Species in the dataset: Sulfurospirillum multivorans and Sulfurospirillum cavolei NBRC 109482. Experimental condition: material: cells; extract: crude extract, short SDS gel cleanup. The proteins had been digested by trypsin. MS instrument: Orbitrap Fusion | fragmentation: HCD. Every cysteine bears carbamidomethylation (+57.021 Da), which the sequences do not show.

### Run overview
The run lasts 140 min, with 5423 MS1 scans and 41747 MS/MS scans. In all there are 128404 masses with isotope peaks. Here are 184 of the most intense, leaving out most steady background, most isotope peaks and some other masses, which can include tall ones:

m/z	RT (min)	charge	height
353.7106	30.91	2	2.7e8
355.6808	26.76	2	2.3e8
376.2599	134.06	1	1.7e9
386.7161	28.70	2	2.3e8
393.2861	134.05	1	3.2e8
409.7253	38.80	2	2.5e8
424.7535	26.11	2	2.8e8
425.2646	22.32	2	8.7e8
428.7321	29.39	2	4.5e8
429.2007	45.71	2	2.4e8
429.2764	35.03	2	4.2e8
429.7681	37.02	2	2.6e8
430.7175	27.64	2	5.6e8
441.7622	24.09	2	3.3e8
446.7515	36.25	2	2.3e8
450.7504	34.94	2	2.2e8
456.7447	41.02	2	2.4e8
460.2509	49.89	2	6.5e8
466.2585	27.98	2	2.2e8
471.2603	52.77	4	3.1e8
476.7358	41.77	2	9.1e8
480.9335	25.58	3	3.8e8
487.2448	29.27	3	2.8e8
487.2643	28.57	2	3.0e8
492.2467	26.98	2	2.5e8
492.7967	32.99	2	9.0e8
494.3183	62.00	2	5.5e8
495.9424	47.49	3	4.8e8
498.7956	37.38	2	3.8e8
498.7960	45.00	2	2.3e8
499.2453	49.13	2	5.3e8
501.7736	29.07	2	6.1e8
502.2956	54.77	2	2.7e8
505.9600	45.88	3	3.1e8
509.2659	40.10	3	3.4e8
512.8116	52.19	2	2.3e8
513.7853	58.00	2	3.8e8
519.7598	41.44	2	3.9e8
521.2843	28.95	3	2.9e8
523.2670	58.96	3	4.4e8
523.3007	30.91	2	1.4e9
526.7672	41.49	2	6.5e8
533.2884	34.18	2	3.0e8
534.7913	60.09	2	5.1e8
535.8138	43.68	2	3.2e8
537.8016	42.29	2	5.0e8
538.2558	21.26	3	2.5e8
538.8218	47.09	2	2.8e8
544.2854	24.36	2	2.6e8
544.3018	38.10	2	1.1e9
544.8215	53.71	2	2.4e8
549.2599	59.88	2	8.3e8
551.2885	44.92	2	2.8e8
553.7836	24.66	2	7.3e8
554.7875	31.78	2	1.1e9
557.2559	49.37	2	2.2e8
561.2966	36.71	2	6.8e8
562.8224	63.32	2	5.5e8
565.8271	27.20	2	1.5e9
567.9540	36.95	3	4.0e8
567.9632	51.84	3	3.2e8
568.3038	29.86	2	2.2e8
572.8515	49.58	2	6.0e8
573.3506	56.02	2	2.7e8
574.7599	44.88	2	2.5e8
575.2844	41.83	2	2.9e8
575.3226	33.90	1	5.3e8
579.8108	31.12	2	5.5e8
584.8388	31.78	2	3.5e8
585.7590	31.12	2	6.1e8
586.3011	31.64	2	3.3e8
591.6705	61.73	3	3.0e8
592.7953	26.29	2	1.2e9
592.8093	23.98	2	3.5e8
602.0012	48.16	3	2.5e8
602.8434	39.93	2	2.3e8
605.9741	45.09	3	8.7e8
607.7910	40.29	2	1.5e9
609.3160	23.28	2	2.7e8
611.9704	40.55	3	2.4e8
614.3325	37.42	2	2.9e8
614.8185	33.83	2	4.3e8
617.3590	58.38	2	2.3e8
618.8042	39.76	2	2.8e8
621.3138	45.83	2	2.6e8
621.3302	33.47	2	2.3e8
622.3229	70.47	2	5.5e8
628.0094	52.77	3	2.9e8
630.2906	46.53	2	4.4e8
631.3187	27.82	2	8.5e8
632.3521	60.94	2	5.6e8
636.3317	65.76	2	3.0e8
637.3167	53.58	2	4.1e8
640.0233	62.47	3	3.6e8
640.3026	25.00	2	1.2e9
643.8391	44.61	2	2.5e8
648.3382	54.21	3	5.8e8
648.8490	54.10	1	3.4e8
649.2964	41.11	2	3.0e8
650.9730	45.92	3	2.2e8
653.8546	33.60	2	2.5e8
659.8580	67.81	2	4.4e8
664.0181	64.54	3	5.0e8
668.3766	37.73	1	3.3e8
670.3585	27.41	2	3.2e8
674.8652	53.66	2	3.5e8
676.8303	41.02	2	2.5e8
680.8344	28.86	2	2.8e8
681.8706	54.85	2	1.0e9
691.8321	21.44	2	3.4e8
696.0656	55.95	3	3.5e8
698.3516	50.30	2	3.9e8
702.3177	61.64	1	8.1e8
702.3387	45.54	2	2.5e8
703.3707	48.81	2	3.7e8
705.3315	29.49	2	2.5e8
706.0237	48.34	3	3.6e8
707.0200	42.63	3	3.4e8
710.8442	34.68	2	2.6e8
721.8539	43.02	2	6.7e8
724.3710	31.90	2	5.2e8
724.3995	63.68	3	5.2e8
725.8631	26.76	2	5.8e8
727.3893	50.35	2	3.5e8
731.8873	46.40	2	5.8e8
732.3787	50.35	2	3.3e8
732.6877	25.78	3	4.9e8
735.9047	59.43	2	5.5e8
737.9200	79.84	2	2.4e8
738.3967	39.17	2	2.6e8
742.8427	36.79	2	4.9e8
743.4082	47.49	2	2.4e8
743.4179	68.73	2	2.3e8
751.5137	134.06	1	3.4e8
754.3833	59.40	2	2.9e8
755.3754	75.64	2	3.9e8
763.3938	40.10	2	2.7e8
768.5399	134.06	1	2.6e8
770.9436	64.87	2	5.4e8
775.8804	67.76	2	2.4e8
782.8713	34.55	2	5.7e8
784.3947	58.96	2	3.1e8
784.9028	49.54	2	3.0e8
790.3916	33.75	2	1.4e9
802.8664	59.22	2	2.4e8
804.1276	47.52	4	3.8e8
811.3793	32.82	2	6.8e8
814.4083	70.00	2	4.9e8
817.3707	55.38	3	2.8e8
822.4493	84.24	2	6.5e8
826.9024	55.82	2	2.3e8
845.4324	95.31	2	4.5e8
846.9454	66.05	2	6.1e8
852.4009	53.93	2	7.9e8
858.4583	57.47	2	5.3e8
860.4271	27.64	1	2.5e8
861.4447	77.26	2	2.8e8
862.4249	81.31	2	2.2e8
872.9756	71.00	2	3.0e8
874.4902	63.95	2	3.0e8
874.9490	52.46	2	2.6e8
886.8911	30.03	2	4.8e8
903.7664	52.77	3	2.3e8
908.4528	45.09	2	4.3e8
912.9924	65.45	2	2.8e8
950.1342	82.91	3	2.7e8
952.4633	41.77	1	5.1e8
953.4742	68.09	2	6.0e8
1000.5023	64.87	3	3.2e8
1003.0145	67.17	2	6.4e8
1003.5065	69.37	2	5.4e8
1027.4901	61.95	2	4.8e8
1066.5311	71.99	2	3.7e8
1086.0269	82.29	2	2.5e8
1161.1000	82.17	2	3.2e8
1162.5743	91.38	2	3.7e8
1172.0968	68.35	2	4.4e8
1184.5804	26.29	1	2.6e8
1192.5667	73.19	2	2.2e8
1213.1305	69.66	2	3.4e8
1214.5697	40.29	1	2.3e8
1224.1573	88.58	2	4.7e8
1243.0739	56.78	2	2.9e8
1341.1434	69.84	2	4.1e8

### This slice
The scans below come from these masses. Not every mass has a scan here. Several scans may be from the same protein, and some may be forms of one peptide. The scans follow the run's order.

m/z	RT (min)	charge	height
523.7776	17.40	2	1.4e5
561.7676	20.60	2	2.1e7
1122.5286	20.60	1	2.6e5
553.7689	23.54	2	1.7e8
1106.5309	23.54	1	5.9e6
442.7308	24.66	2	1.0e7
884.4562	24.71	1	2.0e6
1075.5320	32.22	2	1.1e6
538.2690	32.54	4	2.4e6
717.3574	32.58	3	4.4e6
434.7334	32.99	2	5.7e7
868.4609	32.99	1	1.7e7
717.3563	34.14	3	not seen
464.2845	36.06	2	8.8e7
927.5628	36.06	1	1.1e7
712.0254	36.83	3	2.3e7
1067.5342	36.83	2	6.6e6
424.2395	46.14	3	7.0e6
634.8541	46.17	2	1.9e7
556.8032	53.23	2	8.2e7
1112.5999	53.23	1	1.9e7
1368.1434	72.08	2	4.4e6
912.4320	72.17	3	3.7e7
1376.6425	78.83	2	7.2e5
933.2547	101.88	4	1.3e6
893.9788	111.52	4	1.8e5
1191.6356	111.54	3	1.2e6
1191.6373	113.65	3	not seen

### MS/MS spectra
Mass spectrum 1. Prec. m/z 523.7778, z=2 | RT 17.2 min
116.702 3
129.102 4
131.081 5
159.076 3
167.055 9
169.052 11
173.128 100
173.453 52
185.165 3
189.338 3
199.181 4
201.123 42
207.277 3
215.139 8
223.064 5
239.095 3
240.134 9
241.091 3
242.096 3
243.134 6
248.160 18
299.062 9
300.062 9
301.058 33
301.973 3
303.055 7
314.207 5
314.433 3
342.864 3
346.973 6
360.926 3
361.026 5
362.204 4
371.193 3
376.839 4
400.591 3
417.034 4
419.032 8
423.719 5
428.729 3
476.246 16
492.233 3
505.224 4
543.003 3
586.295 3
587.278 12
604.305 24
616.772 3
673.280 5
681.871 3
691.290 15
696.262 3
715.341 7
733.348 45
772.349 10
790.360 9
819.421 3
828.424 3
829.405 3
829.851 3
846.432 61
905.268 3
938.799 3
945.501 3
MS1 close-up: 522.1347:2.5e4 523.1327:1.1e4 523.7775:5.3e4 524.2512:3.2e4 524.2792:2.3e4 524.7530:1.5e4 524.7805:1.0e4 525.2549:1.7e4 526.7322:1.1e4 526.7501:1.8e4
Annotated peaks: 129.102 (y1-18), 173.128 (a2), 201.123 (b2), 215.139 (IE-28 internal), 243.134 (IE internal), 248.160 (y2), 314.207 (b3), 362.204 (y3), 371.193 (IEQ internal), 423.719 (y8^2), 476.246 (y5), 586.295 (y6-18), 587.278 (y6-17), 604.305 (y6), 715.341 (y7-18), 733.348 (y7), 828.424 (y8-18), 829.405 (y8-17), 846.432 (y8), 945.501 (y9)
Interpretation: TVIEQGGNTK
Match confidence: 99%
Also possible: n/a

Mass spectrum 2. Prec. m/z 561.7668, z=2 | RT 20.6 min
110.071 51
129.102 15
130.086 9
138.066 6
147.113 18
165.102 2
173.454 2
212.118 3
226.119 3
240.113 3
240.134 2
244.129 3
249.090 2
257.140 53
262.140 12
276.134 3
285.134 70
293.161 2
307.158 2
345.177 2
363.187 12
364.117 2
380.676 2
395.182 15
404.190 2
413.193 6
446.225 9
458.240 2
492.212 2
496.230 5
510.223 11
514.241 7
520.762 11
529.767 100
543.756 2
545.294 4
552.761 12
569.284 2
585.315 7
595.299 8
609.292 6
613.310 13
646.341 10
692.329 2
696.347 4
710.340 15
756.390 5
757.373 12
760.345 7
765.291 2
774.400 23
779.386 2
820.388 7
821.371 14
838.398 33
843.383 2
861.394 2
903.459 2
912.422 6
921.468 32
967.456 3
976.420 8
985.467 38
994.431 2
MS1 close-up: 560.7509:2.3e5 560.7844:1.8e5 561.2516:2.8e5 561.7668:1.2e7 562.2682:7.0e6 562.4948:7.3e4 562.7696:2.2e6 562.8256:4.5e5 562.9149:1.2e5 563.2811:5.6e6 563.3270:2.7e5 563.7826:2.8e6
Annotated peaks: 110.071 (imm(H)), 129.102 (y1-18), 130.086 (y1-17), 147.113 (y1), 244.129 (y2-18), 249.090 (M(ox)T internal), 257.140 (a2), 262.140 (y2), 276.134 (FQ internal), 285.134 (b2), 307.158 (b5^2), 345.177 (y3-18), 363.187 (y3), 364.117 (M(ox)TD internal), 380.676 (b6^2), 395.182 (b3-18), 413.193 (b3), 446.225 (y4-64), 492.212 (y4-18), 496.230 (b4-18), 510.223 (y4), 514.241 (b4), 529.767 (precursor-64^2), 545.294 (y5-64), 552.761 (precursor-18^2), 585.315 (a5), 595.299 (b5-18), 609.292 (y5), 613.310 (b5), 646.341 (y6-64), 692.329 (y6-18), 696.347 (b6-64), 710.340 (y6), 760.345 (b6), 774.400 (y7-64), 820.388 (y7-18), 821.371 (y7-17), 838.398 (y7), 843.383 (b7-18), 861.394 (b7), 912.422 (b8-64), 921.468 (y8-64), 967.456 (y8-18), 976.420 (b8), 985.467 (y8)
Interpretation: HFQTVM(ox)TDK
Match confidence: 99%
Also possible: n/a

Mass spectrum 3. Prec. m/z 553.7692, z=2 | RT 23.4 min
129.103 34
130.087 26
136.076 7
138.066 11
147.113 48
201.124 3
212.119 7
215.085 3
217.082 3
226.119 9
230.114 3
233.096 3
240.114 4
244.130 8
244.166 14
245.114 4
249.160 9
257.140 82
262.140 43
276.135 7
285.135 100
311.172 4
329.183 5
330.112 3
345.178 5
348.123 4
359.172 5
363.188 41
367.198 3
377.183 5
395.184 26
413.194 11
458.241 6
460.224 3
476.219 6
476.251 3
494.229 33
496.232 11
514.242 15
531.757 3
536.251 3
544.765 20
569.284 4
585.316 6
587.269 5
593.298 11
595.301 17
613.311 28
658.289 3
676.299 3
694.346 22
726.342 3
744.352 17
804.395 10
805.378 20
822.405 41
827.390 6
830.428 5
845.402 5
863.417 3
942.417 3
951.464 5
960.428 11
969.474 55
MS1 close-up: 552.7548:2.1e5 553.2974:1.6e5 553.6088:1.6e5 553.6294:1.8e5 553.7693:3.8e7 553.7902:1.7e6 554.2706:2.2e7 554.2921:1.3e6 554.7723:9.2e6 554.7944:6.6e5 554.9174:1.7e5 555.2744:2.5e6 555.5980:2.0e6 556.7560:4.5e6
Relative to scan 2, the neutral mass is about 16.00 Da lighter. Shared peaks include scan 2's b2, b3, b4, b5, y1, y2 and y3. Moved by the same mass: that scan's b6 to 744.352, b7 to 845.402, b8 to 960.428, y4 to 494.229, y5 to 593.298.
Annotated peaks: 129.103 (y1-18), 130.087 (y1-17), 147.113 (y1), 201.124 (TV internal), 215.085 (MT-18 internal), 217.082 (TD internal), 230.114 (QT internal), 233.096 (MT internal), 244.130 (y2-18), 245.114 (y2-17), 257.140 (a2), 262.140 (y2), 276.135 (FQ internal), 285.135 (b2), 311.172 (QTV-18 internal), 329.183 (QTV internal), 330.112 (MTD-18 internal), 345.178 (y3-18), 348.123 (MTD internal), 359.172 (FQT-18 internal), 363.188 (y3), 377.183 (FQT internal), 395.184 (b3-18), 413.194 (b3), 460.224 (QTVM internal), 476.219 (y4-18), 476.251 (FQTV internal), 494.229 (y4), 496.232 (b4-18), 514.242 (b4), 544.765 (precursor-18^2), 585.316 (a5), 593.298 (y5), 595.301 (b5-18), 613.311 (b5), 694.346 (y6), 726.342 (b6-18), 744.352 (b6), 804.395 (y7-18), 805.378 (y7-17), 822.405 (y7), 827.390 (b7-18), 845.402 (b7), 942.417 (b8-18), 951.464 (y8-18), 960.428 (b8), 969.474 (y8)
Interpretation: HFQTVMTDK
Match confidence: 99%
Also possible: n/a

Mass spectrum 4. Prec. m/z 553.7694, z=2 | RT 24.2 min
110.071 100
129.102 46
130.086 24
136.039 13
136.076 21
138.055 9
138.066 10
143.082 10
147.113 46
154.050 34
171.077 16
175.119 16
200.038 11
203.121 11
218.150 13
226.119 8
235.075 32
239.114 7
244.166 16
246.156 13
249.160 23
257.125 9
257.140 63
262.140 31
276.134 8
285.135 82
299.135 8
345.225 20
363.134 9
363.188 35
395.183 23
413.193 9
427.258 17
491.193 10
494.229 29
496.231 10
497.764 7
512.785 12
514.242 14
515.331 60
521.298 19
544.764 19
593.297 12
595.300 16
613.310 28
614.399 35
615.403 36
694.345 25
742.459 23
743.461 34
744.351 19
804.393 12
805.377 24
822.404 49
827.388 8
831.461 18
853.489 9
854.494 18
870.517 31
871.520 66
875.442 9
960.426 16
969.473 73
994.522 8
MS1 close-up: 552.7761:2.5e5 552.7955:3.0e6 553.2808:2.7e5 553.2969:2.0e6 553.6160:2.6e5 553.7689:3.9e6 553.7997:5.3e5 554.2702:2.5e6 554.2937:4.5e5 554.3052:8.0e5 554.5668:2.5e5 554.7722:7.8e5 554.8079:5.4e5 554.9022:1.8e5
The same precursor as scan 3. The peaks in common include scan 3's y1, y2, y3, y4, y5, y6, y7 and y8.
Annotated peaks: 110.071 (imm(H)), 129.102 (y1-18), 130.086 (y1-17), 147.113 (y1), 257.140 (a2), 262.140 (y2), 276.134 (FQ internal), 285.135 (b2), 363.188 (y3), 395.183 (b3-18), 413.193 (b3), 494.229 (y4), 496.231 (b4-18), 514.242 (b4), 544.764 (precursor-18^2), 593.297 (y5), 595.300 (b5-18), 613.310 (b5), 694.345 (y6), 744.351 (b6), 804.393 (y7-18), 805.377 (y7-17), 822.404 (y7), 827.388 (b7-18), 960.426 (b8), 969.473 (y8)
Interpretation: HFQTVMTDK
Match confidence: 99%
Also possible: n/a

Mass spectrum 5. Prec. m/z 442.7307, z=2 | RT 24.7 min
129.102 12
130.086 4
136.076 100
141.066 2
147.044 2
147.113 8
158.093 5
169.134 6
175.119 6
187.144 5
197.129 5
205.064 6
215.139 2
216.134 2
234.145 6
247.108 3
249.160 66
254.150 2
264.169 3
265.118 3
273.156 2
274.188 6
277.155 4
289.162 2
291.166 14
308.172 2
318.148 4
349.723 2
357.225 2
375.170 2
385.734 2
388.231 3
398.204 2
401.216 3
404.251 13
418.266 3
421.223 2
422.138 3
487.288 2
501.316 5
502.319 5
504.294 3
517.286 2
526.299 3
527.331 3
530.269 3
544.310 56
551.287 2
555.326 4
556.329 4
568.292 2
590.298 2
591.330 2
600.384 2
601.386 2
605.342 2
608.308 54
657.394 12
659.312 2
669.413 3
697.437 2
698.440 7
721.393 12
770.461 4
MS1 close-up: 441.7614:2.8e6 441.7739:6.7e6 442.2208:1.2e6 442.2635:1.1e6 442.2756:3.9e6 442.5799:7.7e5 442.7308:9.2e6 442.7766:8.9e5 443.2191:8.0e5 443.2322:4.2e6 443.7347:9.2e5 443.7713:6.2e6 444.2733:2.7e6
Annotated peaks: 129.102 (y1-18), 130.086 (y1-17), 136.076 (imm(Y)), 147.113 (y1), 205.064 (GM(ox) internal), 216.134 (y2-18), 234.145 (y2), 249.160 (a2), 273.156 (y3-18), 277.155 (b2), 291.166 (y3), 318.148 (IGM(ox) internal), 375.170 (GM(ox)IG internal), 404.251 (y4), 487.288 (y5-64), 544.310 (y6-64), 551.287 (y5), 590.298 (y6-18), 608.308 (y6), 657.394 (y7-64), 721.393 (y7)
Interpretation: YIGM(ox)IGSK
Match confidence: 99%
Also possible: n/a

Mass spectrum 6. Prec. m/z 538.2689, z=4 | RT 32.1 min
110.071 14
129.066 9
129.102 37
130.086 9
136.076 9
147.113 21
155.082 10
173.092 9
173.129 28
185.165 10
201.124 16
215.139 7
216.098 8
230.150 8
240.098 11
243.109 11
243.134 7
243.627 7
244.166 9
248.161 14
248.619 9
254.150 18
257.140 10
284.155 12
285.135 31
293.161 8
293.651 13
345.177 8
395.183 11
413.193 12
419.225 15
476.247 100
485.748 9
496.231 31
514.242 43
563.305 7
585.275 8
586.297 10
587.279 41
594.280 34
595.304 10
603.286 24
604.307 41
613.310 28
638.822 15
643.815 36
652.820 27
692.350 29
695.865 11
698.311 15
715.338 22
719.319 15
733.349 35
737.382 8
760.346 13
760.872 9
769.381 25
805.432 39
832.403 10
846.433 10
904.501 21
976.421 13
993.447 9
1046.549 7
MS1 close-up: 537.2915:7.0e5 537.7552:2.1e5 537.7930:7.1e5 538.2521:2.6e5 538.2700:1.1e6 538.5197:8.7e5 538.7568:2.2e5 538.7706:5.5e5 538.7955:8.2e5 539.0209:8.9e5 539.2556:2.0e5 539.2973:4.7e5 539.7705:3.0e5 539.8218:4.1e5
Compared with scan 2, the neutral mass is about 1027.53 Da heavier. Shared peaks include that scan's b2, b3, b4, b5, b6, b8 and y1.
Annotated peaks: 110.071 (imm(H)), 129.102 (y1-18), 130.086 (y1-17), 147.113 (y1), 173.092 (y3-17^2), 173.129 (TV-28 internal), 201.124 (TV internal), 215.139 (IE-28 internal), 216.098 (NT internal), 230.150 (y2-18), 243.109 (QGG internal), 243.134 (IE internal), 248.161 (y2), 248.619 (b4-18^2), 257.140 (a2), 285.135 (b2), 293.651 (y6-18^2), 345.177 (y3-17), 395.183 (b3-18), 413.193 (b3), 419.225 (y4), 476.247 (y5), 496.231 (b4-18), 514.242 (b4), 586.297 (y6-18), 587.279 (y6-17), 594.280 (b10-18^2), 595.304 (b5-18), 603.286 (b10^2), 604.307 (y6), 613.310 (b5), 643.815 (b11-18^2), 652.820 (b11^2), 695.865 (y13^2), 715.338 (y7-18), 733.349 (y7), 737.382 (y14-64^2), 760.346 (b6), 760.872 (y14-17^2), 769.381 (y14^2), 846.433 (y8), 976.421 (b8), 1046.549 (y10)
Interpretation: HFQTVM(ox)TDKTVIEQGGNTK
Match confidence: 99%
Also possible: n/a

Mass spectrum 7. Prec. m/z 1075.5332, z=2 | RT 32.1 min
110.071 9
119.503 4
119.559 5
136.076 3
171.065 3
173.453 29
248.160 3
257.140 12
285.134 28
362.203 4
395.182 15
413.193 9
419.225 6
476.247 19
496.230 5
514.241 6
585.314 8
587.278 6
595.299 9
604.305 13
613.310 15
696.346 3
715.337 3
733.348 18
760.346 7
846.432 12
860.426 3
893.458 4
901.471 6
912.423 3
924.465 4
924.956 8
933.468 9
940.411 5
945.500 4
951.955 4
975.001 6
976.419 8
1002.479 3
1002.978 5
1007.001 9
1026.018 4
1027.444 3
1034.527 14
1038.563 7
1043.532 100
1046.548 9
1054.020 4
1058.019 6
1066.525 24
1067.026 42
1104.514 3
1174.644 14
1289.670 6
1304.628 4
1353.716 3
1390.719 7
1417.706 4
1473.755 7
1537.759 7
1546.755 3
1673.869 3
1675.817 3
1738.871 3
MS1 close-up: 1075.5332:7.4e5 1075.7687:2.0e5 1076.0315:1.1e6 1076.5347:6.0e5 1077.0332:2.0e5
The same neutral mass as scan 6, in a different charge state and at about the same time. The peaks in common include that scan's b8, y2, y4, y5, y6, y7, y8 and y10.
Annotated peaks: 110.071 (imm(H)), 248.160 (y2), 257.140 (a2), 285.134 (b2), 362.203 (y3), 395.182 (b3-18), 413.193 (b3), 419.225 (y4), 476.247 (y5), 496.230 (b4-18), 514.241 (b4), 585.314 (a5), 587.278 (y6-17), 595.299 (b5-18), 604.305 (y6), 613.310 (b5), 696.346 (b6-64), 715.337 (y7-18), 733.348 (y7), 760.346 (b6), 846.432 (y8), 860.426 (y16-18^2), 901.471 (y17-64^2), 912.423 (b8-64), 924.465 (y17-18^2), 924.956 (y17-17^2), 933.468 (y17^2), 945.500 (y9), 951.955 (b17^2), 975.001 (y18-64^2), 976.419 (b8), 1002.479 (b18^2), 1002.978 (b18^2 iso1), 1007.001 (y18^2), 1043.532 (precursor-64^2), 1046.548 (y10), 1066.525 (precursor-18^2), 1067.026 (precursor-17^2), 1104.514 (b9), 1174.644 (y11), 1289.670 (y12), 1304.628 (b11), 1353.716 (b12-64), 1390.719 (y13), 1417.706 (b12), 1473.755 (y14-64), 1537.759 (y14), 1546.755 (b13), 1673.869 (y16-64)
Interpretation: HFQTVM(ox)TDKTVIEQGGNTK
Match confidence: 99%
Also possible: n/a

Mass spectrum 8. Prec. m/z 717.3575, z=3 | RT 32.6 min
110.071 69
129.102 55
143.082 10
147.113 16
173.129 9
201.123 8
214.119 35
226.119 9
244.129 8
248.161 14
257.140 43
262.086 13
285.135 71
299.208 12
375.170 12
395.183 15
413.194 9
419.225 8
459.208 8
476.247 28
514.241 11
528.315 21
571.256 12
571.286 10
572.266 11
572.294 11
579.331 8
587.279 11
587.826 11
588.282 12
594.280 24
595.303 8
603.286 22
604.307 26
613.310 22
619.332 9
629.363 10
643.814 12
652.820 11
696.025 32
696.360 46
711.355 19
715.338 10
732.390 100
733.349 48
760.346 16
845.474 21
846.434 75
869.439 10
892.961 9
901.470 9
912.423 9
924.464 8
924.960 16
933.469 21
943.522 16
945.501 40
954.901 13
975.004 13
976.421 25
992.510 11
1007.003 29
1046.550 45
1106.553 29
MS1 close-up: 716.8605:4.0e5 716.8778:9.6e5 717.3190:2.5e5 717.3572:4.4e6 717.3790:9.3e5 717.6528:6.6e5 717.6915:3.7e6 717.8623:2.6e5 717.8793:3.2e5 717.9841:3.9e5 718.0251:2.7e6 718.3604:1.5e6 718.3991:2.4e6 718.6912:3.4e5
Same neutral mass as scan 7, in a different charge state and at about the same time. The peaks in common include that scan's y5, y6, y7, y8, y9, y10, y17^2 and y18^2.
Annotated peaks: 110.071 (imm(H)), 129.102 (y1-18), 147.113 (y1), 173.129 (TV-28 internal), 201.123 (TV internal), 244.129 (DK internal), 248.161 (y2), 257.140 (a2), 285.135 (b2), 395.183 (b3-18), 413.194 (b3), 419.225 (y4), 476.247 (y5), 514.241 (b4), 587.279 (y6-17), 587.826 (y11^2), 594.280 (b10-18^2), 595.303 (b5-18), 603.286 (b10^2), 604.307 (y6), 613.310 (b5), 643.814 (b11-18^2), 652.820 (b11^2), 696.025 (precursor-64^3), 696.360 (precursor-64^3 iso1), 711.355 (precursor-18^3), 715.338 (y7-18), 733.349 (y7), 760.346 (b6), 846.434 (y8), 869.439 (y16^2), 901.470 (y17-64^2), 912.423 (b8-64), 924.464 (y17-18^2), 924.960 (y17-17^2), 933.469 (y17^2), 945.501 (y9), 975.004 (y18-64^2), 976.421 (b8), 1007.003 (y18^2), 1046.550 (y10)
Interpretation: HFQTVM(ox)TDKTVIEQGGNTK
Match confidence: 99%
Also possible: n/a

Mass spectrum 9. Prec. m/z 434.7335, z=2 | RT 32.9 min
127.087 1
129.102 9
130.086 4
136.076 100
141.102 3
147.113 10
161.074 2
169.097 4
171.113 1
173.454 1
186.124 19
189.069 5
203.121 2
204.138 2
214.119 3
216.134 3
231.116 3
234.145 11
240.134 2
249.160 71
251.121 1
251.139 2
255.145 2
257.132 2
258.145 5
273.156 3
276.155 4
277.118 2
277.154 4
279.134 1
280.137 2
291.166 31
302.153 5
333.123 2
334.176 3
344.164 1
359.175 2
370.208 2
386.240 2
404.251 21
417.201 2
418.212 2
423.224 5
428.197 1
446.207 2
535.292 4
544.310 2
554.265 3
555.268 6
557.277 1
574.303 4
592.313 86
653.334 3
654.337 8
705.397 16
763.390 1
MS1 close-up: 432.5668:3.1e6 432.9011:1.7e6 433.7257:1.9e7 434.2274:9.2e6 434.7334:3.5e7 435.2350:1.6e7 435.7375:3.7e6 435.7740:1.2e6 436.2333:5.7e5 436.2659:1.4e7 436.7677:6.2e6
Against scan 5, the neutral mass is about 15.99 Da lighter. Shared peaks include scan 5's b2, y1, y2, y3 and y4. Moved by the same mass: that scan's y5 to 535.292, y6 to 592.313, y7 to 705.397.
Annotated peaks: 129.102 (y1-18), 130.086 (y1-17), 136.076 (imm(Y)), 147.113 (y1), 161.074 (GM-28 internal), 171.113 (IG internal), 189.069 (GM internal), 216.134 (y2-18), 234.145 (y2), 240.134 (IGS-18 internal), 249.160 (a2), 258.145 (IGS internal), 273.156 (y3-18), 277.154 (b2), 291.166 (y3), 302.153 (IGM internal), 334.176 (b3), 359.175 (GMIG internal), 386.240 (y4-18), 404.251 (y4), 535.292 (y5), 574.303 (y6-18), 592.313 (y6), 705.397 (y7)
Interpretation: YIGMIGSK
Match confidence: 99%
Also possible: n/a

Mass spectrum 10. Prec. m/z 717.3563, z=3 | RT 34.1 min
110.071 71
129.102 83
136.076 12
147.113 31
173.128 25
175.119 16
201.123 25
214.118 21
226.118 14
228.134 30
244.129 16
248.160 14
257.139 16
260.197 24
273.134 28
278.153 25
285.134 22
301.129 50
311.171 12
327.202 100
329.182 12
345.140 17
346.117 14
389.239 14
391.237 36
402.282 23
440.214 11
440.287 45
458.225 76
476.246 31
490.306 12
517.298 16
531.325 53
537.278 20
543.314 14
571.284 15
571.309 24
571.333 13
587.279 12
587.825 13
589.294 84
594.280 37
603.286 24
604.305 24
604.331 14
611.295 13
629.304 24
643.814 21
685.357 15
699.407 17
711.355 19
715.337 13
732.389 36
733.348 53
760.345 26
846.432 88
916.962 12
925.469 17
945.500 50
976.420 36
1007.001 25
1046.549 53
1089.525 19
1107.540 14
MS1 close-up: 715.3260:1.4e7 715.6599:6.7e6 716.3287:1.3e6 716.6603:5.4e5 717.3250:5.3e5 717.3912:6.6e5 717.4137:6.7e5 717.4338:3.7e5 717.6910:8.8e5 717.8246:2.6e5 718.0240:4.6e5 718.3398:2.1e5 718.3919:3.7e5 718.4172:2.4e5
The same neutral mass as scan 6, in a different charge state, but 2 min later. A modification may sit on another residue here, which would move the fragments between the two sites. The peaks in common include scan 6's b10^2, y1, y2, y5, y6, y7, y8 and y10.
Annotated peaks: 110.071 (imm(H)), 129.102 (y1-18), 147.113 (y1), 173.128 (TV-28 internal), 201.123 (TV internal), 244.129 (DK internal), 248.160 (y2), 273.134 (a2), 301.129 (b2), 311.171 (QTV-18 internal), 329.182 (QTV internal), 476.246 (y5), 587.279 (y6-17), 587.825 (y11^2), 594.280 (b10-18^2), 603.286 (b10^2), 604.305 (y6), 611.295 (b5-18), 629.304 (b5), 643.814 (b11-18^2), 711.355 (precursor-18^3), 715.337 (y7-18), 733.348 (y7), 760.345 (b6), 846.432 (y8), 916.962 (y17-17^2), 925.469 (y17^2), 945.500 (y9), 976.420 (b8), 1046.549 (y10)
Interpretation: H(ox)FQTVMTDKTVIEQGGNTK
Match confidence: 99%
Also possible: n/a

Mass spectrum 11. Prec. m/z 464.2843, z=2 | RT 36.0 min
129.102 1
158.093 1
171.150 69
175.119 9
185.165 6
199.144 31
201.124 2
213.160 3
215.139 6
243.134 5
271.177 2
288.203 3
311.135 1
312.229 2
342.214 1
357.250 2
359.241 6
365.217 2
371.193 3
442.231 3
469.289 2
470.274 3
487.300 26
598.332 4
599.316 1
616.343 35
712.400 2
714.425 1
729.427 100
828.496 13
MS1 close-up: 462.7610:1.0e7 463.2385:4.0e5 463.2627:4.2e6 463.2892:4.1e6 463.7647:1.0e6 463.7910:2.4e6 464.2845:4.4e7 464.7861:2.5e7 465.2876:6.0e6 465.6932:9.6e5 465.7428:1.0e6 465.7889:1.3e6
Annotated peaks: 158.093 (y1-17), 171.150 (a2), 175.119 (y1), 185.165 (VL-28 internal), 199.144 (b2), 213.160 (VL internal), 215.139 (LE-28 internal), 243.134 (LE internal), 271.177 (y2-17), 288.203 (y2), 312.229 (b3), 342.214 (y3-17), 359.241 (y3), 365.217 (y6^2), 371.193 (LEQ internal), 442.231 (LEQA internal), 469.289 (y4-18), 470.274 (y4-17), 487.300 (y4), 598.332 (y5-18), 599.316 (y5-17), 616.343 (y5), 712.400 (y6-17), 729.427 (y6), 828.496 (y7)
Interpretation: VVLEQALR
Match confidence: 99%
Also possible: n/a

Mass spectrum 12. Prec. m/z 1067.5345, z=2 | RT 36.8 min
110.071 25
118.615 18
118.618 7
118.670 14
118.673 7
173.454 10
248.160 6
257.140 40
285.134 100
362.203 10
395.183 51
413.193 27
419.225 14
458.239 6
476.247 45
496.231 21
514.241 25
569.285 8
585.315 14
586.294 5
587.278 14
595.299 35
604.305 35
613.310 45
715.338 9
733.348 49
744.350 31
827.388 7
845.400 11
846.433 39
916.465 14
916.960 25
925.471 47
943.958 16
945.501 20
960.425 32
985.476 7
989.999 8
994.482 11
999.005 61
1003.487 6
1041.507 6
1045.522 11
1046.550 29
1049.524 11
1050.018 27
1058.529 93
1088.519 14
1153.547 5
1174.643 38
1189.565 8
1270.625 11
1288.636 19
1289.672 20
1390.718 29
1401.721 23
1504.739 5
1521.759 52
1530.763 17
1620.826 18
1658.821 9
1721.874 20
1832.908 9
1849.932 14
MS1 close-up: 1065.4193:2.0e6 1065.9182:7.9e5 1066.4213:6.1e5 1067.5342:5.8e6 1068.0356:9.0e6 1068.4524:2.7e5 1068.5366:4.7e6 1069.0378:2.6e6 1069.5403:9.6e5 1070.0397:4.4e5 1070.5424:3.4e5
Relative to scan 6, this peptide measures about 15.99 Da lighter. The peaks in common include that scan's b5, y2, y4, y5, y6, y7, y8 and y10. Moved by the same mass: that scan's b6 to 744.350, b8 to 960.425.
Annotated peaks: 110.071 (imm(H)), 248.160 (y2), 257.140 (a2), 285.134 (b2), 362.203 (y3), 395.183 (b3-18), 413.193 (b3), 419.225 (y4), 458.239 (y5-18), 476.247 (y5), 496.231 (b4-18), 514.241 (b4), 585.315 (a5), 586.294 (y6-18), 587.278 (y6-17), 595.299 (b5-18), 604.305 (y6), 613.310 (b5), 715.338 (y7-18), 733.348 (y7), 744.350 (b6), 827.388 (b7-18), 845.400 (b7), 846.433 (y8), 916.465 (y17-18^2), 916.960 (y17-17^2), 925.471 (y17^2), 943.958 (b17^2), 945.501 (y9), 960.425 (b8), 985.476 (b18-18^2), 989.999 (y18-18^2), 994.482 (b18^2), 999.005 (y18^2), 1046.550 (y10), 1058.529 (precursor-18^2), 1088.519 (b9), 1174.643 (y11), 1189.565 (b10), 1270.625 (b11-18), 1288.636 (b11), 1289.672 (y12), 1390.718 (y13), 1401.721 (b12), 1504.739 (y14-17), 1521.759 (y14), 1530.763 (b13), 1620.826 (y15), 1658.821 (b14), 1721.874 (y16), 1832.908 (y17-17), 1849.932 (y17)
Interpretation: HFQTVMTDKTVIEQGGNTK
Match confidence: 99%
Also possible: n/a

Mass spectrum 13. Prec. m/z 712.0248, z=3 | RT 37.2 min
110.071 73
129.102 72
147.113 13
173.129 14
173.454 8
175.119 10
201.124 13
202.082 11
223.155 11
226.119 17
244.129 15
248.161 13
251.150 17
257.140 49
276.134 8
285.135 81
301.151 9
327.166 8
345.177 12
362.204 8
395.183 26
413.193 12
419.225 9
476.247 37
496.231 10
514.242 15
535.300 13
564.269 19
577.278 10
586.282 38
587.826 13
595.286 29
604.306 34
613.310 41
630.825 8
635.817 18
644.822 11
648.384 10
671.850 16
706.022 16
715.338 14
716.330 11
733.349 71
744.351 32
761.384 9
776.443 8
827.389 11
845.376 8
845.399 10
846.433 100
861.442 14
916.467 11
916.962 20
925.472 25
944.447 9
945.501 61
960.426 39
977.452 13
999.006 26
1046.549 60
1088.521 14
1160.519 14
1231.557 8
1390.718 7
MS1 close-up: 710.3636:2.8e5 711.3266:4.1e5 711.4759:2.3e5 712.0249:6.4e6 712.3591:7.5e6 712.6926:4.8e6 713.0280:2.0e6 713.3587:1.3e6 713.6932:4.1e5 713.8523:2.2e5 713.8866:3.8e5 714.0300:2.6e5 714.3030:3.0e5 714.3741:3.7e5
Same neutral mass as scan 12, in a different charge state and at about the same time. Shared peaks include scan 12's y6, y7, y8, y9, y10, y13, y17^2 and y18^2.
Annotated peaks: 110.071 (imm(H)), 129.102 (y1-18), 147.113 (y1), 173.129 (TV-28 internal), 201.124 (TV internal), 244.129 (DK internal), 248.161 (y2), 257.140 (a2), 276.134 (FQ internal), 285.135 (b2), 345.177 (y3-17), 362.204 (y3), 395.183 (b3-18), 413.193 (b3), 419.225 (y4), 476.247 (y5), 496.231 (b4-18), 514.242 (b4), 586.282 (b10-18^2), 587.826 (y11^2), 595.286 (b10^2), 604.306 (y6), 613.310 (b5), 635.817 (b11-18^2), 644.822 (b11^2), 706.022 (precursor-18^3), 715.338 (y7-18), 733.349 (y7), 744.351 (b6), 761.384 (y14^2), 827.389 (b7-18), 845.399 (b7), 846.433 (y8), 861.442 (y16^2), 916.467 (y17-18^2), 916.962 (y17-17^2), 925.472 (y17^2), 945.501 (y9), 960.426 (b8), 999.006 (y18^2), 1046.549 (y10), 1088.521 (b9), 1390.718 (y13)
Interpretation: HFQTVMTDKTVIEQGGNTK
Match confidence: 99%
Also possible: n/a

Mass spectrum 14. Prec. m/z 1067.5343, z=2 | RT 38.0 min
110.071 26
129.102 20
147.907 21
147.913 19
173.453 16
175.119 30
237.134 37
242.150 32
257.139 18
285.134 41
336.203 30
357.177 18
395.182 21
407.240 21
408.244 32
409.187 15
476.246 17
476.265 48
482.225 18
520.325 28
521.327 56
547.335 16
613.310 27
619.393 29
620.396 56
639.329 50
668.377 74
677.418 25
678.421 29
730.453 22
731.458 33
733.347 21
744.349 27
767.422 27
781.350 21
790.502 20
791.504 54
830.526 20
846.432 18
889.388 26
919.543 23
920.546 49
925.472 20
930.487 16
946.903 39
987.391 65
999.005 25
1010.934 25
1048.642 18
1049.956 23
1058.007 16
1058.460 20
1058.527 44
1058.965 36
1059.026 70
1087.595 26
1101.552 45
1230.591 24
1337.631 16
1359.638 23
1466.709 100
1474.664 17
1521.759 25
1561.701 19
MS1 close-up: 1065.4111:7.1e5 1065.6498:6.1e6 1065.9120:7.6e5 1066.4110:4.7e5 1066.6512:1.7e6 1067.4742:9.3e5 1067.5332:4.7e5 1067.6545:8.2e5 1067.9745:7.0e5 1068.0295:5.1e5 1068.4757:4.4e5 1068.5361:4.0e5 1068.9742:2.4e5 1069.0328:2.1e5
Same precursor as scan 12. The peaks in common include scan 12's b5, b6, y5, y7, y8, y14, y17^2 and y18^2.
Annotated peaks: 110.071 (imm(H)), 129.102 (y1-18), 257.139 (a2), 285.134 (b2), 395.182 (b3-18), 476.246 (y5), 613.310 (b5), 733.347 (y7), 744.349 (b6), 846.432 (y8), 925.472 (y17^2), 999.005 (y18^2), 1058.527 (precursor-18^2), 1059.026 (precursor-17^2), 1521.759 (y14)
Interpretation: HFQTVMTDKTVIEQGGNTK
Match confidence: 90%
Also possible: n/a

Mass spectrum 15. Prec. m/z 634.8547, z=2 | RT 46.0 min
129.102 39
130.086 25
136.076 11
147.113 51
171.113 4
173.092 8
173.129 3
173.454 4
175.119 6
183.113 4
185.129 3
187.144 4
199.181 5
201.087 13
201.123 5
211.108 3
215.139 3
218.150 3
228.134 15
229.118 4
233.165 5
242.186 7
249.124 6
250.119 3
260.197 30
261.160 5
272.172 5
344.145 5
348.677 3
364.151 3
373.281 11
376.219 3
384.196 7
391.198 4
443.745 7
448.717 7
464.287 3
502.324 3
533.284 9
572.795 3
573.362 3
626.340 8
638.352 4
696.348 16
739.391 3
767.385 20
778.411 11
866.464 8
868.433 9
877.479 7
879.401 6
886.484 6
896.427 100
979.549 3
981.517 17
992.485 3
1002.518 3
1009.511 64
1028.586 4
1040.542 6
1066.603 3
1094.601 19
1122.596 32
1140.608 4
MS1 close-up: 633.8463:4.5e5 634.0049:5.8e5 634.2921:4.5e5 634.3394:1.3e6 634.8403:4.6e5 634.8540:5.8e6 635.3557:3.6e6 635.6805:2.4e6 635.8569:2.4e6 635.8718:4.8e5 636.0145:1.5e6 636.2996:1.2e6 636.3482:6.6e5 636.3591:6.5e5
Annotated peaks: 129.102 (y1-18), 130.086 (y1-17), 136.076 (imm(Y)), 147.113 (y1), 173.092 (AE-28 internal), 201.087 (AE internal), 242.186 (y2-18), 260.197 (y2), 348.677 (b5^2), 364.151 (YAE internal), 373.281 (y3), 384.196 (b6^2), 448.717 (b7^2), 502.324 (y4), 533.284 (b4), 573.362 (y5), 626.340 (precursor-17^2), 696.348 (b5), 739.391 (a6), 767.385 (b6), 868.433 (a7), 879.401 (b7-17), 896.427 (b7), 981.517 (a8), 992.485 (b8-17), 1009.511 (b8), 1094.601 (a9), 1122.596 (b9)
Interpretation: RNYVYAELLK
Match confidence: 99%
Also possible: n/a

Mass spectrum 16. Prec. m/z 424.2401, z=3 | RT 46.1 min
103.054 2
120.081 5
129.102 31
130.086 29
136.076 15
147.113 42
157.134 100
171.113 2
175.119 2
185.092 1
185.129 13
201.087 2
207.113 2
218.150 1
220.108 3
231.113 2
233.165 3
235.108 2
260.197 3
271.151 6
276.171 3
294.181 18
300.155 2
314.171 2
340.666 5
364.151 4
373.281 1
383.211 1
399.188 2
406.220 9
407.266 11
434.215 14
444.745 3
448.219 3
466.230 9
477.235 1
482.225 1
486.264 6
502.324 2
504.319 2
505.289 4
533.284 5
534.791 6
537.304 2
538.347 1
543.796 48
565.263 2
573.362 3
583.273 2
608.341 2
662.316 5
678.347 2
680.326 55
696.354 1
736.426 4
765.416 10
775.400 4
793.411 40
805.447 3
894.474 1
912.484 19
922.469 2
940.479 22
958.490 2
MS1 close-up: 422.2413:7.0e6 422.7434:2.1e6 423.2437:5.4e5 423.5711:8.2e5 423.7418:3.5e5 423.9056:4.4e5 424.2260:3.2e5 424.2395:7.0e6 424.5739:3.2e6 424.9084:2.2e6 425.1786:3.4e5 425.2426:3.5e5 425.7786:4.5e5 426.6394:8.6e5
Annotated peaks: 129.102 (y1-18), 130.086 (y1-17), 136.076 (imm(Y)), 147.113 (y1), 260.197 (y2), 271.151 (b2), 314.171 (AEL internal), 364.151 (YAE internal), 373.281 (y3), 406.220 (a3), 434.215 (b3), 477.235 (YAEL internal), 502.324 (y4), 505.289 (a4), 533.284 (b4), 573.362 (y5), 696.354 (b5), 736.426 (y6)
Interpretation: RNYVYAELLK isolated at M+2
Match confidence: 99%
Also possible: n/a

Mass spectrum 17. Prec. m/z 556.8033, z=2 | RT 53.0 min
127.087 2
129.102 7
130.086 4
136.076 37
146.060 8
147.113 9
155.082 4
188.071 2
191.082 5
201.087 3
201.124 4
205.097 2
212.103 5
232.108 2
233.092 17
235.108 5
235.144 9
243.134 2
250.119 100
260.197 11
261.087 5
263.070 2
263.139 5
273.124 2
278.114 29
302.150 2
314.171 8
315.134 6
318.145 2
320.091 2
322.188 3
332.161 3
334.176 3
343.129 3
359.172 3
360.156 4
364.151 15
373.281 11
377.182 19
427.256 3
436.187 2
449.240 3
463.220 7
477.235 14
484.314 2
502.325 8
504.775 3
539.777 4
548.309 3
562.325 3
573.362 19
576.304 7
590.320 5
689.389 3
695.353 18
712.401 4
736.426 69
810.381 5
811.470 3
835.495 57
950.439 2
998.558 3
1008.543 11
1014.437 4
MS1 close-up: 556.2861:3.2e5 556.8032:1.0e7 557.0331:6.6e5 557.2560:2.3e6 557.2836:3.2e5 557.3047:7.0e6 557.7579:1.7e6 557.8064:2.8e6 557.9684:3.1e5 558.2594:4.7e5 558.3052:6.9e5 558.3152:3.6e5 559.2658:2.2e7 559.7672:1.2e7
Relative to scan 15, the neutral mass is about 156.10 Da lighter. The peaks in common include that scan's y1, y2, y3, y4 and y5. Moved by the same mass: scan 15's b4 to 377.182 (b3 here).
Annotated peaks: 129.102 (y1-18), 130.086 (y1-17), 136.076 (imm(Y)), 147.113 (y1), 201.087 (AE internal), 235.108 (YA internal), 235.144 (YV-28 internal), 243.134 (EL internal), 250.119 (a2), 260.197 (y2), 261.087 (b2-17), 263.139 (YV internal), 278.114 (b2), 314.171 (AEL internal), 334.176 (VYA internal), 359.172 (b3-18), 360.156 (b3-17), 364.151 (YAE internal), 373.281 (y3), 377.182 (b3), 427.256 (AELL internal), 463.220 (VYAE internal), 477.235 (YAEL internal), 484.314 (y4-18), 502.325 (y4), 573.362 (y5), 736.426 (y6), 835.495 (y7), 998.558 (y8)
Interpretation: NYVYAELLK
Match confidence: 99%
Also possible: n/a

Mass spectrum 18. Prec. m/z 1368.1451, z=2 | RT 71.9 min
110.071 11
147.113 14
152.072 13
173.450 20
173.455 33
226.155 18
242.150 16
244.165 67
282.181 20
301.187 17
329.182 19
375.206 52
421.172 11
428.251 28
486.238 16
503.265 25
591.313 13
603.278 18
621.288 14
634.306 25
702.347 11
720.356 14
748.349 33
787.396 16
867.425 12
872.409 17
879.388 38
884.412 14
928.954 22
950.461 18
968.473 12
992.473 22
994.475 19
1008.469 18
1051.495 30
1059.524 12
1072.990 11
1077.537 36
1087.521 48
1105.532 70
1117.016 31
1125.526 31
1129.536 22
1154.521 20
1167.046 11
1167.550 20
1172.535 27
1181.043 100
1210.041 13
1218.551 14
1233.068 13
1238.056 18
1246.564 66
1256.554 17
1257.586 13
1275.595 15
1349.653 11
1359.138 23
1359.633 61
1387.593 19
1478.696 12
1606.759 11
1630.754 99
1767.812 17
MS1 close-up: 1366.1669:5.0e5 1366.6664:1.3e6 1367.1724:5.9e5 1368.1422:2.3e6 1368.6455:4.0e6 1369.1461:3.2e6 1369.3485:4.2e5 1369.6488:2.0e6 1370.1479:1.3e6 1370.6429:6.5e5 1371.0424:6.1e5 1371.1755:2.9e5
Annotated peaks: 110.071 (imm(H)), 147.113 (y1), 226.155 (y2-18), 242.150 (IQ internal), 244.165 (y2), 282.181 (b3-18), 329.182 (SIQ internal), 375.206 (y3), 421.172 (QYE internal), 428.251 (b4), 486.238 (y4-17), 503.265 (y4), 591.313 (b5), 634.306 (y5), 702.347 (b6-18), 720.356 (b6), 748.349 (y6), 867.425 (b7), 872.409 (b14^2), 879.388 (y7), 884.412 (y14^2), 928.954 (b15^2), 950.461 (b8-18), 968.473 (b8), 992.473 (y8), 994.475 (b16^2), 1008.469 (y16^2), 1051.495 (b17^2), 1072.990 (y17^2), 1077.537 (a9), 1087.521 (b9-18), 1105.532 (b9), 1117.016 (b18^2), 1129.536 (y9), 1154.521 (y18^2), 1172.535 (b19-17^2), 1181.043 (b19^2), 1210.041 (y19-17^2), 1218.551 (y19^2), 1238.056 (b20-17^2), 1246.564 (b20^2), 1257.586 (y10), 1349.653 (b11), 1359.138 (precursor-18^2), 1359.633 (precursor-17^2), 1478.696 (b12), 1606.759 (b13), 1630.754 (y13), 1767.812 (y14)
Interpretation: VSIQYEFTHPFEQHLMNMQMPK
Match confidence: 99%
Also possible: n/a

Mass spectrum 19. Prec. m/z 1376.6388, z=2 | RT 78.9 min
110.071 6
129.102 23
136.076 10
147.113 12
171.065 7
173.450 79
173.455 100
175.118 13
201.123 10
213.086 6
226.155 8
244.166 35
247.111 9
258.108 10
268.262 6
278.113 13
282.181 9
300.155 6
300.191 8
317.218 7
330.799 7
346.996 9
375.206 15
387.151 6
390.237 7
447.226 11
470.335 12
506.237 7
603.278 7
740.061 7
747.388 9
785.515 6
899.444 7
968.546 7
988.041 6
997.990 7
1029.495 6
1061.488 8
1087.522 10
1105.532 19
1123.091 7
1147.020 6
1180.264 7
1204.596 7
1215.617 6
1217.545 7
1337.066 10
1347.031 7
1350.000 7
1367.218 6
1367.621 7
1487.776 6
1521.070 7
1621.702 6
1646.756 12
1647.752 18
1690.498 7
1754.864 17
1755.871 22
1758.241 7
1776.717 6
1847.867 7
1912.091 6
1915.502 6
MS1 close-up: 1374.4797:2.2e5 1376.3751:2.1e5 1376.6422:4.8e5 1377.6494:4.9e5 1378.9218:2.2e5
Annotated peaks: 110.071 (imm(H)), 129.102 (y1-18), 136.076 (imm(Y)), 147.113 (y1), 226.155 (y2-18), 244.166 (y2), 282.181 (b3-18), 300.191 (b3), 375.206 (y3), 1087.522 (b9-18), 1105.532 (b9), 1217.545 (y19-18^2), 1367.621 (precursor-17^2), 1646.756 (y13), 1647.752 (y13 iso1)
Interpretation: VSIQYEFTHPFEQHLM(ox)NMQMPK isolated at M+1
Match confidence: 20%
Also possible: VSIQYEFTHPFEQHLMNM(ox)QMPK isolated at M+1, 15%; VSIQYEFTHPFEQHLM(ox)N(deam)MQMPK, 5%; VSIQYEFTHPFEQH(ox)LMNMQMPK isolated at M+1, 5%

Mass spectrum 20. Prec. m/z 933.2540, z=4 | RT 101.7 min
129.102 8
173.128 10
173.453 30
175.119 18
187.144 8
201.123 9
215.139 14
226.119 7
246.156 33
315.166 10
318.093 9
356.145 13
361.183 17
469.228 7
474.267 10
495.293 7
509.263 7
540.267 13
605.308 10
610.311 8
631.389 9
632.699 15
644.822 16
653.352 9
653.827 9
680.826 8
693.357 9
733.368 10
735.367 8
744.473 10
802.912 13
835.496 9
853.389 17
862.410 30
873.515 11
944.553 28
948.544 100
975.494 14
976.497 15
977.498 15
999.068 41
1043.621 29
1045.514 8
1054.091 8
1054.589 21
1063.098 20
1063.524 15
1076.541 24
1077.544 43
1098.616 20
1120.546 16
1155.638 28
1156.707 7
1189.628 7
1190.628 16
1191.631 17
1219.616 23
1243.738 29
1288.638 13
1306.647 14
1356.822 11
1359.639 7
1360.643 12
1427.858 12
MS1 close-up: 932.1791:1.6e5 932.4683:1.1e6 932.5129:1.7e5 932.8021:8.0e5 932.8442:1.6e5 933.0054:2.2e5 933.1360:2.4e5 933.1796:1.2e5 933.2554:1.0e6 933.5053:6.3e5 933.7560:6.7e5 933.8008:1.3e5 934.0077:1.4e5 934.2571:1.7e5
Annotated peaks: 173.128 (SI-28 internal), 175.119 (y1), 201.123 (SI internal), 215.139 (a2), 315.166 (SIN internal), 356.145 (PEE internal), 469.228 (PEEI internal), 540.267 (PEEIA internal), 610.311 (b11^2), 631.389 (y5), 632.699 (y17^3), 644.822 (b12-18^2), 653.352 (PEEIAI internal), 653.827 (b12^2), 693.357 (b6), 744.473 (y6), 802.912 (b15^2), 835.496 (y15^2), 853.389 (b7), 873.515 (y7), 944.553 (y8), 948.544 (y17^2), 999.068 (y18^2), 1043.621 (y9), 1045.514 (b9-18), 1054.091 (y19-18^2), 1054.589 (y19-17^2), 1063.098 (y19^2), 1063.524 (b9), 1098.616 (y20^2), 1120.546 (b10), 1155.638 (y21^2), 1156.707 (y10), 1219.616 (b11), 1243.738 (y11), 1288.638 (b12-18), 1306.647 (b12), 1356.822 (y12), 1427.858 (y13)
Interpretation: ELDVVHCPIGVSINAQTPEEIAISIVAELTQVKR isolated at M+1
Match confidence: 99%
Also possible: n/a

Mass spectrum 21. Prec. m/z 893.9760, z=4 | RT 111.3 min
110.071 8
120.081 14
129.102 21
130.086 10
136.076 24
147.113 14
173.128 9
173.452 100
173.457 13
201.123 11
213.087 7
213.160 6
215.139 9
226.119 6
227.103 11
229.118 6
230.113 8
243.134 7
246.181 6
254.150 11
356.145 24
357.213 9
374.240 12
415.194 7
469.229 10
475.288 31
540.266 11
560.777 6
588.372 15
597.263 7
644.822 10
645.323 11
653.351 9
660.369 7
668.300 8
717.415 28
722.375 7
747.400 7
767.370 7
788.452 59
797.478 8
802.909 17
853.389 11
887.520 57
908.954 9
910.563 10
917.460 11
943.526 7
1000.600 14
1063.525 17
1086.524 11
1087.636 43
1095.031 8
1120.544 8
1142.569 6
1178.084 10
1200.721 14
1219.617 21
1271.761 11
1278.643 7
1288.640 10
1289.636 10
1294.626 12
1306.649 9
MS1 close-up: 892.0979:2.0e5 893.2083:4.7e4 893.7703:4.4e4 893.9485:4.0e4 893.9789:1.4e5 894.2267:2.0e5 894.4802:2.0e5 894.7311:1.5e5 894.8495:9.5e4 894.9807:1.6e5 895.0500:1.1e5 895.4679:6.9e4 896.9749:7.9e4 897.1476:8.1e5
Annotated peaks: 110.071 (imm(H)), 129.102 (y1-18), 130.086 (y1-17), 147.113 (y1), 173.128 (SI-28 internal), 201.123 (SI internal), 213.160 (IV internal), 215.139 (a2), 227.103 (PE internal), 229.118 (LD internal), 230.113 (QT internal), 243.134 (b2), 246.181 (y2), 356.145 (PEE internal), 357.213 (y3-17), 374.240 (y3), 415.194 (NAQT internal), 469.229 (PEEI internal), 475.288 (y4), 540.266 (PEEIA internal), 560.777 (b10^2), 588.372 (y5), 644.822 (b12-18^2), 645.323 (b12-18^2 iso1), 653.351 (PEEIAI internal), 717.415 (y6), 788.452 (y7), 802.909 (b15^2), 853.389 (b7), 887.520 (y8), 908.954 (b17-17^2), 917.460 (b17^2), 1000.600 (y9), 1063.525 (b9), 1086.524 (b20-17^2), 1087.636 (y10), 1095.031 (b20^2), 1120.544 (b10), 1142.569 (b21-18^2), 1178.084 (b22-18^2), 1200.721 (y11), 1219.617 (b11), 1271.761 (y12), 1278.643 (b24-17^2), 1288.640 (b12-18), 1289.636 (b12-18 iso1), 1306.649 (b12)
Interpretation: ELDVVHCPIGVSINAQTPEEIAISIVAELTQVK
Match confidence: 99%
Also possible: n/a

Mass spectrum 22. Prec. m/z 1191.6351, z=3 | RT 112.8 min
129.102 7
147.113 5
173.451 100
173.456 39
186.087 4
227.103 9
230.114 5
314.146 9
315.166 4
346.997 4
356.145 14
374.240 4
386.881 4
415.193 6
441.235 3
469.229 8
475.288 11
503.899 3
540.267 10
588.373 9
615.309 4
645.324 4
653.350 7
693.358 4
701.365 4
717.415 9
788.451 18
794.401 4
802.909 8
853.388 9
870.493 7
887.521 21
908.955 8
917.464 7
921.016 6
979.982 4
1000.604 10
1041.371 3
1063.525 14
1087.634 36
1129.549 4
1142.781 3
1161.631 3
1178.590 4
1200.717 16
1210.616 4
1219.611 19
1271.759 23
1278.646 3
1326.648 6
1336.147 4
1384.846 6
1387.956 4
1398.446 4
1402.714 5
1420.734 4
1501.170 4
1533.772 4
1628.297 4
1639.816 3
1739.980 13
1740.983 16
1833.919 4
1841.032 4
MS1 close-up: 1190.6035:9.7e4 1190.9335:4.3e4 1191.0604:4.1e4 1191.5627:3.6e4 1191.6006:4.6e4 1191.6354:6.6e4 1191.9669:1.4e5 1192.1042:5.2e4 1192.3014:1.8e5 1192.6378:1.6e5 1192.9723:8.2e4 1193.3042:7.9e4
Same neutral mass as scan 21, at another charge. Recurring here: that scan's y5, y6, y7, y8, y9, y10, y11 and y12.
Annotated peaks: 129.102 (y1-18), 147.113 (y1), 186.087 (NA internal), 227.103 (PE internal), 230.114 (QT internal), 314.146 (NAQ internal), 315.166 (SIN internal), 356.145 (PEE internal), 374.240 (y3), 415.193 (NAQT internal), 469.229 (PEEI internal), 475.288 (y4), 540.267 (PEEIA internal), 588.373 (y5), 653.350 (PEEIAI internal), 693.358 (b6), 701.365 (b13-18^2), 717.415 (y6), 788.451 (y7), 794.401 (b15-17^2), 802.909 (b15^2), 853.388 (b7), 870.493 (y16^2), 887.521 (y8), 908.955 (b17-17^2), 917.464 (b17^2), 921.016 (y17^2), 1000.604 (y9), 1063.525 (b9), 1087.634 (y10), 1200.717 (y11), 1219.611 (b11), 1271.759 (y12), 1278.646 (b24-17^2), 1384.846 (y13), 1533.772 (b14), 1739.980 (y16), 1740.983 (y16 iso1), 1833.919 (b17), 1841.032 (y17)
Interpretation: ELDVVHCPIGVSINAQTPEEIAISIVAELTQVK
Match confidence: 99%
Also possible: n/a

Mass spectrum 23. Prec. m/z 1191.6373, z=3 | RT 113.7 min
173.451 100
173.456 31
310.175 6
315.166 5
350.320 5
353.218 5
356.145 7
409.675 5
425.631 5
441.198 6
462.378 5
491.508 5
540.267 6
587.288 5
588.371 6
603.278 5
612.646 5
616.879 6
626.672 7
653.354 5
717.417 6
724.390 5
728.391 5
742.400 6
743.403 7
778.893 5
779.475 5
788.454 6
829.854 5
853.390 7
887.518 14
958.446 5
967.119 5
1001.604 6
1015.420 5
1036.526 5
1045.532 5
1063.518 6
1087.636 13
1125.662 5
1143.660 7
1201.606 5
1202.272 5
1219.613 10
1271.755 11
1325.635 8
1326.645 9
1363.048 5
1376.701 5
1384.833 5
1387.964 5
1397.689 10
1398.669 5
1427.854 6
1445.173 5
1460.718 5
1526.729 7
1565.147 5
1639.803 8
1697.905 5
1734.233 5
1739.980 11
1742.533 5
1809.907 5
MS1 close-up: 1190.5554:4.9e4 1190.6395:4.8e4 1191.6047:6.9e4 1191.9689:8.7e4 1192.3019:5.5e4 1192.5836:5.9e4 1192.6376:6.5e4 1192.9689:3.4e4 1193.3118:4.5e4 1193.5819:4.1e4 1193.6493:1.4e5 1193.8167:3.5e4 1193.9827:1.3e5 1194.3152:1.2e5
Same precursor as scan 22. The peaks in common include scan 22's y5, y6, y7, y8, y10, y12, y13 and y16.
Annotated peaks: 315.166 (SIN internal), 356.145 (PEE internal), 540.267 (PEEIA internal), 588.371 (y5), 653.354 (PEEIAI internal), 717.417 (y6), 788.454 (y7), 853.390 (b7), 887.518 (y8), 1063.518 (b9), 1087.636 (y10), 1201.606 (b11-18), 1219.613 (b11), 1271.755 (y12), 1384.833 (y13), 1739.980 (y16)
Interpretation: ELDVVHCPIGVSINAQTPEEIAISIVAELTQVK
Match confidence: 90%
Also possible: n/a

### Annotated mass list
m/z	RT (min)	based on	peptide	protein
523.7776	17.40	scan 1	TVIEQGGNTK	Periplasmic component of nickel/cobalt ECF transporter, NikK (A0AA86AMC1)
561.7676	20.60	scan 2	HFQTVM(ox)TDK	Periplasmic component of nickel/cobalt ECF transporter, NikK (A0AA86AMC1)
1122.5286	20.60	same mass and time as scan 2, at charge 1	HFQTVM(ox)TDK	Periplasmic component of nickel/cobalt ECF transporter, NikK (A0AA86AMC1)
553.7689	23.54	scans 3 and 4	HFQTVMTDK	Periplasmic component of nickel/cobalt ECF transporter, NikK (A0AA86AMC1)
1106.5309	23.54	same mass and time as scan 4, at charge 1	HFQTVMTDK	Periplasmic component of nickel/cobalt ECF transporter, NikK (A0AA86AMC1)
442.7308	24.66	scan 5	YIGM(ox)IGSK	Xanthine dehydrogenase accessory protein (A0AA86AMZ2)
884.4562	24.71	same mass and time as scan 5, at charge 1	YIGM(ox)IGSK	Xanthine dehydrogenase accessory protein (A0AA86AMZ2)
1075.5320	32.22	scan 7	HFQTVM(ox)TDKTVIEQGGNTK	Periplasmic component of nickel/cobalt ECF transporter, NikK (A0AA86AMC1)
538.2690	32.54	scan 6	HFQTVM(ox)TDKTVIEQGGNTK	Periplasmic component of nickel/cobalt ECF transporter, NikK (A0AA86AMC1)
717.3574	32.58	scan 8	HFQTVM(ox)TDKTVIEQGGNTK	Periplasmic component of nickel/cobalt ECF transporter, NikK (A0AA86AMC1)
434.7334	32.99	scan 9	YIGMIGSK	Xanthine dehydrogenase accessory protein (A0AA86AMZ2)
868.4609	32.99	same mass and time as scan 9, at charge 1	YIGMIGSK	Xanthine dehydrogenase accessory protein (A0AA86AMZ2)
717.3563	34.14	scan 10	H(ox)FQTVMTDKTVIEQGGNTK	Periplasmic component of nickel/cobalt ECF transporter, NikK (A0AA86AMC1)
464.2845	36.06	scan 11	VVLEQALR	Xanthine dehydrogenase accessory protein (A0AA86AMZ2)
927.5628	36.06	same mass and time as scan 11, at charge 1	VVLEQALR	Xanthine dehydrogenase accessory protein (A0AA86AMZ2)
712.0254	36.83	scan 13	HFQTVMTDKTVIEQGGNTK	Periplasmic component of nickel/cobalt ECF transporter, NikK (A0AA86AMC1)
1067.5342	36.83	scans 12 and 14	HFQTVMTDKTVIEQGGNTK	Periplasmic component of nickel/cobalt ECF transporter, NikK (A0AA86AMC1)
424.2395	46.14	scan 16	RNYVYAELLK isolated at M+2	Xanthine dehydrogenase accessory protein (A0AA86AMZ2)
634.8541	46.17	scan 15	RNYVYAELLK	Xanthine dehydrogenase accessory protein (A0AA86AMZ2)
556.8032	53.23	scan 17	NYVYAELLK	Xanthine dehydrogenase accessory protein (A0AA86AMZ2)
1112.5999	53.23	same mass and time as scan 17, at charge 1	NYVYAELLK	Xanthine dehydrogenase accessory protein (A0AA86AMZ2)
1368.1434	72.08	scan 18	VSIQYEFTHPFEQHLMNMQMPK	Periplasmic component of nickel/cobalt ECF transporter, NikK (A0AA86AMC1)
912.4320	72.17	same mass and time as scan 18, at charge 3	VSIQYEFTHPFEQHLMNMQMPK	Periplasmic component of nickel/cobalt ECF transporter, NikK (A0AA86AMC1)
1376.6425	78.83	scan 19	VSIQYEFTHPFEQHLM(ox)NMQMPK isolated at M+1 (only a guess)	Periplasmic component of nickel/cobalt ECF transporter, NikK (A0AA86AMC1), if the peptide is right
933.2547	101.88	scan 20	ELDVVHCPIGVSINAQTPEEIAISIVAELTQVKR isolated at M+1	Xanthine dehydrogenase accessory protein (A0AA86AMZ2)
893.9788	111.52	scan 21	ELDVVHCPIGVSINAQTPEEIAISIVAELTQVK	Xanthine dehydrogenase accessory protein (A0AA86AMZ2)
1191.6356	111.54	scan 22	ELDVVHCPIGVSINAQTPEEIAISIVAELTQVK	Xanthine dehydrogenase accessory protein (A0AA86AMZ2)
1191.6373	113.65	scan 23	ELDVVHCPIGVSINAQTPEEIAISIVAELTQVK	Xanthine dehydrogenase accessory protein (A0AA86AMZ2)

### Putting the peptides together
- Scans 1, 2, 3, 4, 6, 7, 8, 10, 12, 13, 14 and 18: 4 peptides of Periplasmic component of nickel/cobalt ECF transporter, NikK (SMUL_1631, A0AA86AMC1). These scans cover residues 17-57 of its 248 residues. Scan 19 may belong here too.
- Scans 5, 9, 11, 15, 16, 17, 20, 21, 22 and 23: 6 peptides of Xanthine dehydrogenase accessory protein (SMUL_2094, A0AA86AMZ2). These scans cover residues 272-279, 284-291, 294-303 and 310-343 of its 344 residues.